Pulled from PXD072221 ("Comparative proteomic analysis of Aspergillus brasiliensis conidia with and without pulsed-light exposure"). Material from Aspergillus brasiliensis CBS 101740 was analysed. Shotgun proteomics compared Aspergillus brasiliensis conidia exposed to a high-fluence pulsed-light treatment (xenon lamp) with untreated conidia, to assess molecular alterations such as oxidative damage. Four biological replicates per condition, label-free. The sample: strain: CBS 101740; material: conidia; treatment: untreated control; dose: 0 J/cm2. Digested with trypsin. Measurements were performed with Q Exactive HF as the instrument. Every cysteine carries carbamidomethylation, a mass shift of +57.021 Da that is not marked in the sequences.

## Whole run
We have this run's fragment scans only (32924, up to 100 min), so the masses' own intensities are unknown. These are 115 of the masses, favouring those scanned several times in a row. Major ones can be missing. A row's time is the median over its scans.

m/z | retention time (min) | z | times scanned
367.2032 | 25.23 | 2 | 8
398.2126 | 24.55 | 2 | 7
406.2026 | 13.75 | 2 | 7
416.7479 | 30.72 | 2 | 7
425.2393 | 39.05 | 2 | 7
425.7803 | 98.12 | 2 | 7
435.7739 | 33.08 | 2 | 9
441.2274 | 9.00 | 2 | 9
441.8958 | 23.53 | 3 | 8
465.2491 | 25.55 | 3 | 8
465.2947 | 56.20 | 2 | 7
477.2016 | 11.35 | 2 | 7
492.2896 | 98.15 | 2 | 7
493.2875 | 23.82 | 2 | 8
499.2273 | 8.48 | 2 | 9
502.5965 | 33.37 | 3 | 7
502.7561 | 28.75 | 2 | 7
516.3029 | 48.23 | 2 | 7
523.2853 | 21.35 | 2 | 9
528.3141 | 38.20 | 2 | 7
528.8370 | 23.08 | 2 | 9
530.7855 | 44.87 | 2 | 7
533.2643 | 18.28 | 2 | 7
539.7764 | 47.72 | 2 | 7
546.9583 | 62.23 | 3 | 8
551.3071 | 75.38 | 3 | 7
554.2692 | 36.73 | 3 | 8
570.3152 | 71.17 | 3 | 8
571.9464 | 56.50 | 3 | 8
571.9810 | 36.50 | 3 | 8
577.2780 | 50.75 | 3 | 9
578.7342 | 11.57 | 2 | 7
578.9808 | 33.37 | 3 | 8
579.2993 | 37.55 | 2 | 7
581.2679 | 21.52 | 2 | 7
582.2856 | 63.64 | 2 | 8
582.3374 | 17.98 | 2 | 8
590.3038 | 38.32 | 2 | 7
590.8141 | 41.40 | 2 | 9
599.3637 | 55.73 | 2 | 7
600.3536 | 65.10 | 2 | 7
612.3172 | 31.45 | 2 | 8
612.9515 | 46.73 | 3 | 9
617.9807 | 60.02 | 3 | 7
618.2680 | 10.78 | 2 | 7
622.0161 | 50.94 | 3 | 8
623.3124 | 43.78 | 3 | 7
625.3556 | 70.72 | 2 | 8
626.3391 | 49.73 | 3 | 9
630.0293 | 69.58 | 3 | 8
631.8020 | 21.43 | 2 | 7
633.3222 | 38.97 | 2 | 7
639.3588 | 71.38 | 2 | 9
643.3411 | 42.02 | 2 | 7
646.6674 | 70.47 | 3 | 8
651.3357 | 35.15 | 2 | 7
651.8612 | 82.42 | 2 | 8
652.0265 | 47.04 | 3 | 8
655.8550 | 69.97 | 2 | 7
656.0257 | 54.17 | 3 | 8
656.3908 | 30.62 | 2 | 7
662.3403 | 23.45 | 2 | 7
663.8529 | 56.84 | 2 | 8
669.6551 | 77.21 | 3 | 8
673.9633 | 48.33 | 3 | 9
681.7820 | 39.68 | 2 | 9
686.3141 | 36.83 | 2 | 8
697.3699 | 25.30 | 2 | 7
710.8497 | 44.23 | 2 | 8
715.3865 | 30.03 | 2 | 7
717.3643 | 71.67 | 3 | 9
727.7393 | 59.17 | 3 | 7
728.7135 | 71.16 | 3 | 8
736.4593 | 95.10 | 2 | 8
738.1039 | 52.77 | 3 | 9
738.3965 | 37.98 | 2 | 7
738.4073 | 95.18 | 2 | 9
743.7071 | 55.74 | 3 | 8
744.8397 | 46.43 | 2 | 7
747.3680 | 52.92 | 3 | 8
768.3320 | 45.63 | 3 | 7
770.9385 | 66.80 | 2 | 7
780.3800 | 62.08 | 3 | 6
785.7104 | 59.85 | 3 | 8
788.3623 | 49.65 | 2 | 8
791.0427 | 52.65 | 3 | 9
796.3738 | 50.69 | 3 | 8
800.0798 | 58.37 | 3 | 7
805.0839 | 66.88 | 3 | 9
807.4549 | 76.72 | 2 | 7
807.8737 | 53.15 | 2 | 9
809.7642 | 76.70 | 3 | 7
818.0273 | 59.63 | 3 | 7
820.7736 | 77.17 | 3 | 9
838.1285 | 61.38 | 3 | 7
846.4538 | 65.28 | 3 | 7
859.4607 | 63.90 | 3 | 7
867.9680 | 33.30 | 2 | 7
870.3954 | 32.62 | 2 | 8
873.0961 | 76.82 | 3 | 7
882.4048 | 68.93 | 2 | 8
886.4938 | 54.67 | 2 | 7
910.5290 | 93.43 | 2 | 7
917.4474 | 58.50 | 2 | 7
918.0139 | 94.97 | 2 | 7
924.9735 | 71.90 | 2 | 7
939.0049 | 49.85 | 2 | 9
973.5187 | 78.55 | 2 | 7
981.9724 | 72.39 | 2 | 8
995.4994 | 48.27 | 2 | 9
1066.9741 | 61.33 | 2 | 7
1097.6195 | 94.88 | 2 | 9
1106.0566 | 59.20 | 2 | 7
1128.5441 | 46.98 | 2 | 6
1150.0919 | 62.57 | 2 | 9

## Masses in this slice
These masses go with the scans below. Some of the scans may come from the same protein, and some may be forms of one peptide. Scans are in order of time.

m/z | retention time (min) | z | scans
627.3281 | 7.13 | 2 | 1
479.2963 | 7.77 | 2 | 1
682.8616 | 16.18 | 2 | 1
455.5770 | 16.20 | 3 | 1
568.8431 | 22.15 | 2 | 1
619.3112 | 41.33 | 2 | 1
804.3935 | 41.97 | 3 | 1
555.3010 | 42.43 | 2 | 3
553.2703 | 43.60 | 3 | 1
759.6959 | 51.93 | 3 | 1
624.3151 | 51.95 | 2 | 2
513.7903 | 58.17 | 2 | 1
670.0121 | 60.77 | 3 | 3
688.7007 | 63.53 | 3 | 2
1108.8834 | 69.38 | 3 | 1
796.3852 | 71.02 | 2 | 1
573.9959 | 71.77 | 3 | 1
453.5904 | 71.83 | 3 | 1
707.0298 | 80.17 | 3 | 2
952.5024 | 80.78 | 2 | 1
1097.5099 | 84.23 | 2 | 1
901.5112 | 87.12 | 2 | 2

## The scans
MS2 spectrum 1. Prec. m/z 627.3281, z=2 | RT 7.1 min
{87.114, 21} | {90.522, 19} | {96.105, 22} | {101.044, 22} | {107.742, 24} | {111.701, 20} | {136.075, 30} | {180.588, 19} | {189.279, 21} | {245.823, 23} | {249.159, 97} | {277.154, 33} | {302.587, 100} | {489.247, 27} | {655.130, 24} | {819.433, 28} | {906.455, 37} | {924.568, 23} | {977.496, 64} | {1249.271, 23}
Explained peaks: y8 819.433; y9 +S 906.455; y10 +A 977.496; y10++ 489.247; b2 +YI 277.154; a2 249.159; immonium Y 136.075
Peptide candidates:
1. YIASGSGDKTVR (high, 90%)
From: Transcriptional repressor Tup1 N-terminal domain-containing protein (ASPBRDRAFT_77492, A0A1L9UC97)

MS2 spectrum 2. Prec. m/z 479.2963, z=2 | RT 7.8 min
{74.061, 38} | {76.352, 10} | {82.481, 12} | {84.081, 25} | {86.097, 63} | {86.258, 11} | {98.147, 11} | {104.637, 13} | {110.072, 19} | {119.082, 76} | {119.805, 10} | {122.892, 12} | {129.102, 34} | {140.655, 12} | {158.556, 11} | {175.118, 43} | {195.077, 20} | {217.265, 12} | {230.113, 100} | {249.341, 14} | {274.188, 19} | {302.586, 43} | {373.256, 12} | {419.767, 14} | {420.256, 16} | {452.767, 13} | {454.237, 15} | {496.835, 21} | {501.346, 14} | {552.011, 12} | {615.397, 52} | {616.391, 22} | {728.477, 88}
Explained peaks: y1 +R 175.118; y2 +V 274.188; y3 +V 373.256; y4 +K 501.346; y5 +N 615.397; y6 +I 728.477; b2 +TQ 230.113; y7-NH3++ 420.256; a1 74.061; immonium K-NH3 84.081; immonium L/I 86.097
Peptide candidates:
1. TQINKVVR (very high, 99%)
From: Ovalbumin (SERPINB14, P01012, Gallus gallus), a common contaminant

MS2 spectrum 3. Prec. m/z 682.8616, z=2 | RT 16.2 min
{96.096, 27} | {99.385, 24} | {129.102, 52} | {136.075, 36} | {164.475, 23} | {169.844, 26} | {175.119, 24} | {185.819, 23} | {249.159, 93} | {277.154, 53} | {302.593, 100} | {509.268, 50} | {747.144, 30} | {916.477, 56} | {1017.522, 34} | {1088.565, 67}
Explained peaks: y1 +R 175.119; y8 916.477; y9 +T 1017.522; y9++ 509.268; y10 +A 1088.565; b2 +YL 277.154; a2 249.159; immonium Y 136.075
Peptide candidates:
1. YLATGAEDKQIR (high, 90%)
From: Transcriptional repressor Tup1 N-terminal domain-containing protein (ASPBRDRAFT_77492, A0A1L9UC97)

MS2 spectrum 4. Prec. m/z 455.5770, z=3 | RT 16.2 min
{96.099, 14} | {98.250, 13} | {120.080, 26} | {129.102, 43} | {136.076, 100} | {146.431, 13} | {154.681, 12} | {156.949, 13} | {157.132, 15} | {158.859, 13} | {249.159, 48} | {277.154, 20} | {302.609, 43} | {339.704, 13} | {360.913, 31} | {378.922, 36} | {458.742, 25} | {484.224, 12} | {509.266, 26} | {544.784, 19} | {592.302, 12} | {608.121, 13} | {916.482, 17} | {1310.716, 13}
The same neutral mass as scan 3, in a different charge state and at about the same time. Recurring here: that scan's b2, y8 and y9++.
Explained peaks: y8 916.482; y8++ 458.742; y9++ +T 509.266; y10++ +A 544.784; b2 +YL 277.154; a2 249.159; immonium Y 136.076
Peptide candidates:
1. YLATGAEDKQIR (high, 90%)
From: Transcriptional repressor Tup1 N-terminal domain-containing protein (ASPBRDRAFT_77492, A0A1L9UC97)

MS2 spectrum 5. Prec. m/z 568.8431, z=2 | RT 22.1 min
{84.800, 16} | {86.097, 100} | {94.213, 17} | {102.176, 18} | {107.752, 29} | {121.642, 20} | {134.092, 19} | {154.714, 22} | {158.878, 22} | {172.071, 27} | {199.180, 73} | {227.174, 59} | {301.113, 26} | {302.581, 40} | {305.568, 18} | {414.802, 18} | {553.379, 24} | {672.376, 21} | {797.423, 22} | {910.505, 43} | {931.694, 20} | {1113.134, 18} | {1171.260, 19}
Explained peaks: y8 910.505; b2 +IL 227.174; b5 +VIN 553.379; a2 199.180; immonium L/I 86.097
Peptide candidates:
1. ILVINVHSNK (low, 60%)
From: Aspartokinase (ASPBRDRAFT_133006, A0A1L9UAU0), if the peptide is right

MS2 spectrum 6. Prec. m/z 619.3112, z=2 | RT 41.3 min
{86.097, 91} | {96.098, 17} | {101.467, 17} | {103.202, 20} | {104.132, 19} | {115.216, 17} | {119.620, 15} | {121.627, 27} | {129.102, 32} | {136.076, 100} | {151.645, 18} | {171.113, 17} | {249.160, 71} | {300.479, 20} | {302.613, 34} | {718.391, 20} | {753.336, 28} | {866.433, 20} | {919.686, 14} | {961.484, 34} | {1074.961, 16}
Explained peaks: -
Peptide candidates: unidentified

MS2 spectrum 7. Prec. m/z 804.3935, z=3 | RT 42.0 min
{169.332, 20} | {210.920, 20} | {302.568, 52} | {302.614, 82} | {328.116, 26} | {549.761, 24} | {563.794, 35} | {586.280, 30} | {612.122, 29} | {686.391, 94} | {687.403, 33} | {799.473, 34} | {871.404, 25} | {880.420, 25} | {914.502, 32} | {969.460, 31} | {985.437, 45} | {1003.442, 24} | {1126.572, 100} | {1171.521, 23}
Explained peaks: y6 686.391; y7 +L 799.473; y8 +D 914.502; y10 +PD 1126.572; y10++ 563.794; b8 871.404; b9 +N 985.437; b10 +W 1171.521
Peptide candidates:
1. DRPGNM(ox)LANWNPDDLPASQKR (high, 90%)
From: Transcriptional repressor Tup1 N-terminal domain-containing protein (ASPBRDRAFT_77492, A0A1L9UC97)

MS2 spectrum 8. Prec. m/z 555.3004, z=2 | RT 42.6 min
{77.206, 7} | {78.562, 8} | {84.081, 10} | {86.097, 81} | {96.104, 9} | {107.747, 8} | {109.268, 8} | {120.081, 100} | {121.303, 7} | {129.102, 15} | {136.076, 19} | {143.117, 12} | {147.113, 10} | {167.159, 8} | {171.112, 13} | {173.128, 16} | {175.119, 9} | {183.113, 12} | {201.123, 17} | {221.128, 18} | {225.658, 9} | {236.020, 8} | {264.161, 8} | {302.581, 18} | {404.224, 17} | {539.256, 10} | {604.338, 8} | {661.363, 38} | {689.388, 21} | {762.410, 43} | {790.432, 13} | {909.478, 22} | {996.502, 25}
Explained peaks: y1 +R 175.119; y4 +ATG 404.224; y6 +SI 604.338; y7 +G 661.363; y8 +T 762.410; y9 +F 909.478; y10 +S 996.502; b2 +IS 201.123; b2-H2O 183.113; a2 173.128; immonium L/I 86.097; immonium F 120.081
Peptide candidates:
1. ISFTGSIATGR (very high, 99%)
From: aldehyde dehydrogenase (NAD(+)) (ASPBRDRAFT_50012, A0A1L9UZG1)

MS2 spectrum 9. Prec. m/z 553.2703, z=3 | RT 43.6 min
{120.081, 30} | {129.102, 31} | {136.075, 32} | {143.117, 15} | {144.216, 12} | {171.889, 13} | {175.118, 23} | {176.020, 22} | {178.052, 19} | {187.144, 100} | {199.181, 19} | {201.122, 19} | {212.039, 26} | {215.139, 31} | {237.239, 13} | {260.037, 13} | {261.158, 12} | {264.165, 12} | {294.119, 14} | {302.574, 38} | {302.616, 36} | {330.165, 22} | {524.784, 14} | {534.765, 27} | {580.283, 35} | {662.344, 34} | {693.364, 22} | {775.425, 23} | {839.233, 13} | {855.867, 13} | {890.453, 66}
Explained peaks: -
Peptide candidates: no reliable match

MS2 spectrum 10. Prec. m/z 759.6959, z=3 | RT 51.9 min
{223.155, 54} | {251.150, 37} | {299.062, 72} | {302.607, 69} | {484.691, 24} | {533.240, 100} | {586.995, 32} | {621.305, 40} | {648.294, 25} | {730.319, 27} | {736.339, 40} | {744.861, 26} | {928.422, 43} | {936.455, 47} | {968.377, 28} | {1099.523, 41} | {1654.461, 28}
Explained peaks: y6 621.305; y7 +D 736.339; y9 +SL 936.455; y10 +Y 1099.523; b2 +HI 251.150; b9++ 533.240; a2 223.155
Peptide candidates:
1. HIFTGHEQDIYSLDFAGNGR (high, 90%)
From: Transcriptional repressor Tup1 N-terminal domain-containing protein (ASPBRDRAFT_77492, A0A1L9UC97)

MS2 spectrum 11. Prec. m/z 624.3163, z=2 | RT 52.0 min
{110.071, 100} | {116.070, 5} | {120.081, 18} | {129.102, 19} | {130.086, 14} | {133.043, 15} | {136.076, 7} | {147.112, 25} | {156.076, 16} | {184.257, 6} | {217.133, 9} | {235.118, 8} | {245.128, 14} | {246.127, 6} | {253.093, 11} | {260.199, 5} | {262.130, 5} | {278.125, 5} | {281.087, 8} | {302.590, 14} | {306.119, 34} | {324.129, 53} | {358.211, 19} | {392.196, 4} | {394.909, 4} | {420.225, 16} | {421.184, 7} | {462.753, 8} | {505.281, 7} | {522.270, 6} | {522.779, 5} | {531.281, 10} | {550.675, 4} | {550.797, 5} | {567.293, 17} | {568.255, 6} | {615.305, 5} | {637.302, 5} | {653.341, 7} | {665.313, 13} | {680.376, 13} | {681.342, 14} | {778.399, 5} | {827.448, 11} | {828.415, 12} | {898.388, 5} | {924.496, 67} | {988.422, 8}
Explained peaks: y1 +K 147.112; y2 +I 260.199; y3 +C 420.225; y4 +F 567.293; y5 +L 680.376; y6 +F 827.448; y7 +P 924.496; y7++ 462.753; y8++ +H 531.281; b3 +ADH 324.129; b4 +P 421.184; b5 +F 568.255; b6 +L 681.342; b7 +F 828.415; b8 +C 988.422; y1-H2O 129.102; y1-NH3 130.086; y8-NH3++ 522.779; b3-H2O 306.119; a6 653.341; prec-H2O++ 615.305; internal-PF-CO 217.133; internal-HP 235.118; internal-PF 245.128; internal-DH 253.093; internal-PFL 358.211; internal-PFLF 505.281; internal-PFLFC 665.313; internal-PFLFCI 778.399; immonium H 110.071; immonium F 120.081; immonium C(cam) 133.043
Peptide candidates:
1. ADHPFLFCIK (very high, 99%)
From: Ovalbumin (SERPINB14, P01012, Gallus gallus), a common contaminant

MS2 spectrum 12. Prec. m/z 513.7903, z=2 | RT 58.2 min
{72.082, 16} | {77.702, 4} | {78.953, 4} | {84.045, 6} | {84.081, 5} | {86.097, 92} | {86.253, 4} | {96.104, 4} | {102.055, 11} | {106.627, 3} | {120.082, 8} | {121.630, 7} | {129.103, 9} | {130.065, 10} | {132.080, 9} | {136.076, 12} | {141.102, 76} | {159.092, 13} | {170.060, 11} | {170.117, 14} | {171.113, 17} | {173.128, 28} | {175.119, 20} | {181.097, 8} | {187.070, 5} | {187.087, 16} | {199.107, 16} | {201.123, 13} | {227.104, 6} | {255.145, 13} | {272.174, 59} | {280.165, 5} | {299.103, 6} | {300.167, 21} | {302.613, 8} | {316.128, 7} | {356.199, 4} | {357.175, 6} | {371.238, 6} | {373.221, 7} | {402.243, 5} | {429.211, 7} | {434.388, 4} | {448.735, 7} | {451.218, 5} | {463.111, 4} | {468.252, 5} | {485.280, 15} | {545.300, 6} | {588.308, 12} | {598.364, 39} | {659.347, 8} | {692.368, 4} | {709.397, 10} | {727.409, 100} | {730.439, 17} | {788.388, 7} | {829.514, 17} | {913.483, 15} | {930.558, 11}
Explained peaks: y1 +R 175.119; y2 +P 272.174; y3 +V 371.238; y4 +N 485.280; y5 +L 598.364; y6 +E 727.409; y7 +W 913.483; b2 +LW 300.167; b3 +E 429.211; y2-NH3 255.145; y4-NH3 468.252; y6-H2O 709.397; y7-NH3++ 448.735; internal-WE 316.128; internal-ELN 357.175; immonium V 72.082; immonium E-H2O 84.045; immonium L/I 86.097; immonium E 102.055; immonium W 159.092
Peptide candidates:
1. LWELNVPR (very high, 99%)
From: Transcriptional repressor Tup1 N-terminal domain-containing protein (ASPBRDRAFT_77492, A0A1L9UC97)
Probable co-eluting peptide: SIVSSYIEAGEINR, charge 3, m/z 513.27; its peaks: b2 201.123; y3 402.243; y5 588.308; y6 659.347; y7 788.388

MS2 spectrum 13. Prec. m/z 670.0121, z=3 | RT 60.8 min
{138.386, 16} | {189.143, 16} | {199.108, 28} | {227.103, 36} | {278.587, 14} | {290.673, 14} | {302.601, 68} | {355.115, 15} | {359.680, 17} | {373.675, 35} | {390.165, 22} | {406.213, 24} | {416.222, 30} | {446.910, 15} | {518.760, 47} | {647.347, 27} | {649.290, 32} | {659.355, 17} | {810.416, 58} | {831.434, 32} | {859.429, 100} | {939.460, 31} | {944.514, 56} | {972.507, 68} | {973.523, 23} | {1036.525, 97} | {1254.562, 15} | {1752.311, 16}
Explained peaks: y3 +CVK 406.213; y5 +LQ 647.347; y6 +Y 810.416; y7 +E 939.460; y8 +P 1036.525; y8++ 518.760; b5 649.290; b6++ +P 373.675; b7 +I 859.429; b8 +L 972.507; y13-NH3++ 831.434; a8 944.514; internal-PE-CO 199.108; internal-PE 227.103; internal-PEY 390.165
Peptide candidates:
1. AEERYPILPEYLQCVK (very high, 99%)
From: Ovalbumin (SERPINB14, P01012, Gallus gallus), a common contaminant

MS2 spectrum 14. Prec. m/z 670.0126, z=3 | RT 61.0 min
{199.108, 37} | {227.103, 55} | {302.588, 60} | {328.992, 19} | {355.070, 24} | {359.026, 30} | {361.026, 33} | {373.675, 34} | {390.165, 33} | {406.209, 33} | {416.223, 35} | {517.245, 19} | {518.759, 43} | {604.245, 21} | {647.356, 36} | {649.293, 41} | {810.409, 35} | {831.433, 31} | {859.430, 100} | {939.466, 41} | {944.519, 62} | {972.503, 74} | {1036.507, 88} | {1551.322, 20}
Same precursor as scan 13 and at about the same time. Recurring here: that scan's b7, b8, y3, y5, y6, y7, y8 and y8++.
Explained peaks: y3 +CVK 406.209; y5 +LQ 647.356; y6 +Y 810.409; y7 +E 939.466; y8 +P 1036.507; y8++ 518.759; b5 649.293; b6++ +P 373.675; b7 +I 859.430; b8 +L 972.503; y4-NH3 517.245; y13-NH3++ 831.433; a8 944.519; internal-PE-CO 199.108; internal-PE 227.103; internal-PEY 390.165
Peptide candidates:
1. AEERYPILPEYLQCVK (very high, 99%)
From: Ovalbumin (SERPINB14, P01012, Gallus gallus), a common contaminant

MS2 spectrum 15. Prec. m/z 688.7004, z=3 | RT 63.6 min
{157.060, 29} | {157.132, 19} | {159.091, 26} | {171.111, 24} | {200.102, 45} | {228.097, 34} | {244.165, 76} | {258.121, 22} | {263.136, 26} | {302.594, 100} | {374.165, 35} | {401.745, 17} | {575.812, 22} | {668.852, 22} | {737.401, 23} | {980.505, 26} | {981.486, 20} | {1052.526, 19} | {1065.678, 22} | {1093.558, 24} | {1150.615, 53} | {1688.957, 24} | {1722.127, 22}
Explained peaks: y2 +PK 244.165; y9 980.505; y11 +GI 1150.615; y11++ 575.812; y12++ +W 668.852; b4 374.165; b2-H2O 157.060; b3-H2O 228.097; internal-VA 171.111; internal-AQ 200.102; internal-AW 258.121; immonium W 159.091
Peptide candidates:
1. SSAQVALAWGINEGHSVLPK (high, 90%)
From: D-xylose reductase [NAD(P)H] (ASPBRDRAFT_174976, A0A1L9UR43)

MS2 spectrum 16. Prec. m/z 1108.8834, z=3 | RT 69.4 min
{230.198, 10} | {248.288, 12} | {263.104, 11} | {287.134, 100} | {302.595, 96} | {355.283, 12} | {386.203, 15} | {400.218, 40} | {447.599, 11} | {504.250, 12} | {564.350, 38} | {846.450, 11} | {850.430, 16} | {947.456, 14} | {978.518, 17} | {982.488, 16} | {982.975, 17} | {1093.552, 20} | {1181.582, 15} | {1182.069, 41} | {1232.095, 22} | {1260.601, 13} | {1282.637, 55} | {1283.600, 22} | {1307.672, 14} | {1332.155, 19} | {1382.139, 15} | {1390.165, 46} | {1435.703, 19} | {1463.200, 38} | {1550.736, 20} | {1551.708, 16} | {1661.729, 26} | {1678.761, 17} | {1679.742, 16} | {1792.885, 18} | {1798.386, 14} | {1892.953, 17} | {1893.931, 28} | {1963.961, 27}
Explained peaks: y4 564.350; y7 +NGD 850.430; y8 +K 978.518; y9 +D 1093.552; y12 +ENV 1435.703; y13 +D 1550.736; y14 +Q 1678.761; y16 +TL 1892.953; y17 +A 1963.961; y17++ 982.488; y21++ 1181.582; y22++ +T 1232.095; y23++ +T 1282.637; y24++ +V 1332.155; y26++ +FD 1463.200; b3 +SAQ 287.134; b4 +I 400.218; internal-FD 263.104; internal-NVAT 386.203
Peptide candidates:
1. SAQIFDVTTGQNVATLQDENVDKNGDLYIR (high, 90%)
From: Transcriptional repressor Tup1 N-terminal domain-containing protein (ASPBRDRAFT_77492, A0A1L9UC97)

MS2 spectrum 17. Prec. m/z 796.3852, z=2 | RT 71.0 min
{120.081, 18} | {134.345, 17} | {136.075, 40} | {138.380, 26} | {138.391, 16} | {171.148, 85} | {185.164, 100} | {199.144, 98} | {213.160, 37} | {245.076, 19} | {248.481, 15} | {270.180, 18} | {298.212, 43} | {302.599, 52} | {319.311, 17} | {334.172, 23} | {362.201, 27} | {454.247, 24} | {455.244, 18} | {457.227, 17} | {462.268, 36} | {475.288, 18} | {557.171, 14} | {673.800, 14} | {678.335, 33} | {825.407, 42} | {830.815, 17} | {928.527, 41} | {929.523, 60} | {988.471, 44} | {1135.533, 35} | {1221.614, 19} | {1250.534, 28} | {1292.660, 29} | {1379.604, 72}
Explained peaks: y4 462.268; y6 +TD 678.335; y7 +F 825.407; y8 +Y 988.471; y9 +F 1135.533; y11 +ED 1379.604; b2 +VI 213.160; b4 +ED 457.227; a2 185.164; immonium F 120.081; immonium Y 136.075
Peptide candidates:
1. VIEDFYFTDSISR (very high, 99%)
From: NADH-ubiquinone oxidoreductase 78 kDa subunit, mitochondrial (ASPBRDRAFT_131030, A0A1L9UC52)
Probable co-eluting peptide: VVVAYEPVWAIGTGK, charge 2, m/z 794.94; its peaks: b2 199.144; b3 298.212; y4 362.201; y5 475.288; y9 928.527

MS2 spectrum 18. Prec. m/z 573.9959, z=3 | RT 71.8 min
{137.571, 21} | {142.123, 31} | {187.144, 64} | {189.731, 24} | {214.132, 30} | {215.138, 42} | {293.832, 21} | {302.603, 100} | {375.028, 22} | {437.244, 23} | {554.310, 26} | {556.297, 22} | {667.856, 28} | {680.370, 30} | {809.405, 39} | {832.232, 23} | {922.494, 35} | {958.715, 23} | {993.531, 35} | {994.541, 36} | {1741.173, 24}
Explained peaks: -
Peptide candidates: unassigned

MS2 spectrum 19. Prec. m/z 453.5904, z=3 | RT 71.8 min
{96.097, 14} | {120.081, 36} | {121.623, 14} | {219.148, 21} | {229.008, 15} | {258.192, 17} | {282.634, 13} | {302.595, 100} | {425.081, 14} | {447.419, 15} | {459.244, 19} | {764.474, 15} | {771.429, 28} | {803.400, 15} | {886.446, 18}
Explained peaks: y3 +HFR 459.244; y6 +QAL 771.429; y7 +D 886.446; a2 219.148; immonium F 120.081
Peptide candidates:
1. VFLLDQALHFR (high, 90%)
From: Vacuolar import/degradation Vid27 C-terminal domain-containing protein (ASPBRDRAFT_126357, A0A1L9UK61)

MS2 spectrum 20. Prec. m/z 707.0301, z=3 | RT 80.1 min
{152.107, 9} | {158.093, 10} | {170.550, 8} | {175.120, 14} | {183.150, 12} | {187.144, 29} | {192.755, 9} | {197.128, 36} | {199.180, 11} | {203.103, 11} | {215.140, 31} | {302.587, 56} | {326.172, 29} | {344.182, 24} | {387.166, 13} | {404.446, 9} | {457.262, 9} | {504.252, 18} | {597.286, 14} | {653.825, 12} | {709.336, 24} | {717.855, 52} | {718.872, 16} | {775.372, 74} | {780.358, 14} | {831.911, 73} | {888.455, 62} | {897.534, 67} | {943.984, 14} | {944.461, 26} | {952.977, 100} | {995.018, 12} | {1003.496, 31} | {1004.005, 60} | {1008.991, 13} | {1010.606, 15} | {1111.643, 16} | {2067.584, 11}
Explained peaks: y1 +R 175.120; y4 +NQS 504.252; y6 +FE 780.358; y9++ +RQE 597.286; y10++ +L 653.825; y11++ +Q 717.855; y12++ +D 775.372; y13++ +L 831.911; y14++ +L 888.455; y15++ +E 952.977; y16++ +T 1003.496; b2 +LT 215.140; b3 +E 344.182; b4 +L 457.262; y1-NH3 158.093; y11-NH3++ 709.336; y15-H2O++ 943.984; y15-NH3++ 944.461; b2-H2O 197.128; b3-H2O 326.172; a2 187.144; y16++ M+1 1004.005
Peptide candidates:
1. LTELLDQLRQEFENQSR (very high, 99%)
From: Transcriptional repressor Tup1 N-terminal domain-containing protein (ASPBRDRAFT_77492, A0A1L9UC97)

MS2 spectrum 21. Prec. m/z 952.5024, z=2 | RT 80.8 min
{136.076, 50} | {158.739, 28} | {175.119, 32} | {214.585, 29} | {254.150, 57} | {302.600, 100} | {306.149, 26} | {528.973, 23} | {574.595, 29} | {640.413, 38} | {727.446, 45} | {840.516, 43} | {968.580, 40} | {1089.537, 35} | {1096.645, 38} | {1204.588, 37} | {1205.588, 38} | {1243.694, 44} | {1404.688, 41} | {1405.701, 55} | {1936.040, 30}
Explained peaks: y1 +R 175.119; y6 640.413; y7 +S 727.446; y8 +I 840.516; y9 +Q 968.580; y10 +Q 1096.645; y11 +F 1243.694
Peptide candidates:
1. ASDDASLFQQISPALIAR selected as M+1 (high, 90%)
From: TATA-binding protein interacting (TIP20) domain-containing protein (ASPBRDRAFT_111874, A0A1L9V0S9)

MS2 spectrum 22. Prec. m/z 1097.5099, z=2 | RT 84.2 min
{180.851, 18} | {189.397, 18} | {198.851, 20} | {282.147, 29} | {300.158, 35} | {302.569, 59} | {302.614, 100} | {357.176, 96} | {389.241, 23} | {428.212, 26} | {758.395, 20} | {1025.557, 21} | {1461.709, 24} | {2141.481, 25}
Explained peaks: y3 +ELK 389.241; y8 1025.557; y11 +EFC 1461.709; b3 +(ac)-GSI 300.158; b4 +G 357.176; b5 +A 428.212; b3-H2O 282.147
Peptide candidates:
1. (ac)-GSIGAASM(ox)EFCFDVFKELK (high, 90%)
From: Ovalbumin (SERPINB14, P01012, Gallus gallus), a common contaminant

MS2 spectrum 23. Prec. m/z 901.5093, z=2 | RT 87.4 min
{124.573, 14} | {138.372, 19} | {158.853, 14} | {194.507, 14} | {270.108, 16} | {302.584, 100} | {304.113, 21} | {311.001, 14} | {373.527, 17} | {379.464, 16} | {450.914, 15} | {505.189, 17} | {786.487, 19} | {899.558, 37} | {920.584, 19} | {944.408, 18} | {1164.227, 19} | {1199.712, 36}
Explained peaks: y8 786.487; y9 +L 899.558; y12 +NSV 1199.712; b3 +TDS 304.113
Peptide candidates:
1. TDSLSVNSVLAIAATALR (low, 60%)
From: Uncharacterized protein (ASPBRDRAFT_36688, A0A1L9V0N4), if the peptide is right

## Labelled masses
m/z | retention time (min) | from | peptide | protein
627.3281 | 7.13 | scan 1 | YIASGSGDKTVR | Transcriptional repressor Tup1 N-terminal domain-containing protein (A0A1L9UC97)
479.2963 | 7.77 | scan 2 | TQINKVVR | SERPINB14 of Gallus gallus, a contaminant
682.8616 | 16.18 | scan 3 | YLATGAEDKQIR | Transcriptional repressor Tup1 N-terminal domain-containing protein (A0A1L9UC97)
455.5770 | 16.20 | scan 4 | YLATGAEDKQIR | Transcriptional repressor Tup1 N-terminal domain-containing protein (A0A1L9UC97)
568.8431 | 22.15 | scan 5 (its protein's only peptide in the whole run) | ILVINVHSNK (uncertain) | Aspartokinase (A0A1L9UAU0), if the peptide is right (rests on one peptide)
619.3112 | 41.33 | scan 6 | unknown | -
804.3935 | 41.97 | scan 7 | DRPGNM(ox)LANWNPDDLPASQKR | Transcriptional repressor Tup1 N-terminal domain-containing protein (A0A1L9UC97)
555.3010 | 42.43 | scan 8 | ISFTGSIATGR | aldehyde dehydrogenase (NAD(+)) (A0A1L9UZG1)
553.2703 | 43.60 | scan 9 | unknown | -
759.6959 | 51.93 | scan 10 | HIFTGHEQDIYSLDFAGNGR | Transcriptional repressor Tup1 N-terminal domain-containing protein (A0A1L9UC97)
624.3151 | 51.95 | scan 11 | ADHPFLFCIK | SERPINB14 of Gallus gallus, a contaminant
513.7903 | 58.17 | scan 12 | LWELNVPR | Transcriptional repressor Tup1 N-terminal domain-containing protein (A0A1L9UC97)
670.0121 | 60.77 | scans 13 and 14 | AEERYPILPEYLQCVK | SERPINB14 of Gallus gallus, a contaminant
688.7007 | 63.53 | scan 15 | SSAQVALAWGINEGHSVLPK | D-xylose reductase [NAD(P)H] (A0A1L9UR43)
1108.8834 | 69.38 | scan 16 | SAQIFDVTTGQNVATLQDENVDKNGDLYIR | Transcriptional repressor Tup1 N-terminal domain-containing protein (A0A1L9UC97)
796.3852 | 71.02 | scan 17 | VIEDFYFTDSISR | NADH-ubiquinone oxidoreductase 78 kDa subunit, mitochondrial (A0A1L9UC52)
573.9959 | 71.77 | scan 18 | unknown | -
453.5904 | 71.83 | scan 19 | VFLLDQALHFR | Vacuolar import/degradation Vid27 C-terminal domain-containing protein (A0A1L9UK61)
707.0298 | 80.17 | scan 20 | LTELLDQLRQEFENQSR | Transcriptional repressor Tup1 N-terminal domain-containing protein (A0A1L9UC97)
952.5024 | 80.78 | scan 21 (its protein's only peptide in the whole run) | ASDDASLFQQISPALIAR selected as M+1 | TATA-binding protein interacting (TIP20) domain-containing protein (A0A1L9V0S9) (rests on one peptide)
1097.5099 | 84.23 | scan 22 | (ac)-GSIGAASM(ox)EFCFDVFKELK | SERPINB14 of Gallus gallus, a contaminant
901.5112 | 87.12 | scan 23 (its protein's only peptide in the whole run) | TDSLSVNSVLAIAATALR (uncertain) | Uncharacterized protein (A0A1L9V0N4), if the peptide is right (rests on one peptide)

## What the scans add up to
- Scans 1, 3, 4, 7, 10, 12, 16 and 20: 7 peptides of Transcriptional repressor Tup1 N-terminal domain-containing protein (ASPBRDRAFT_77492, A0A1L9UC97). These scans cover residues 16-32, 237-257, 307-336, 346-357, 368-399 and 486-493 of its 591 residues.
- Scans 2, 11, 13, 14 and 22: 4 peptides of Ovalbumin (SERPINB14, P01012, Gallus gallus), a common contaminant. These scans cover residues 2-20, 52-59, 108-123 and 361-370 of its 386 residues.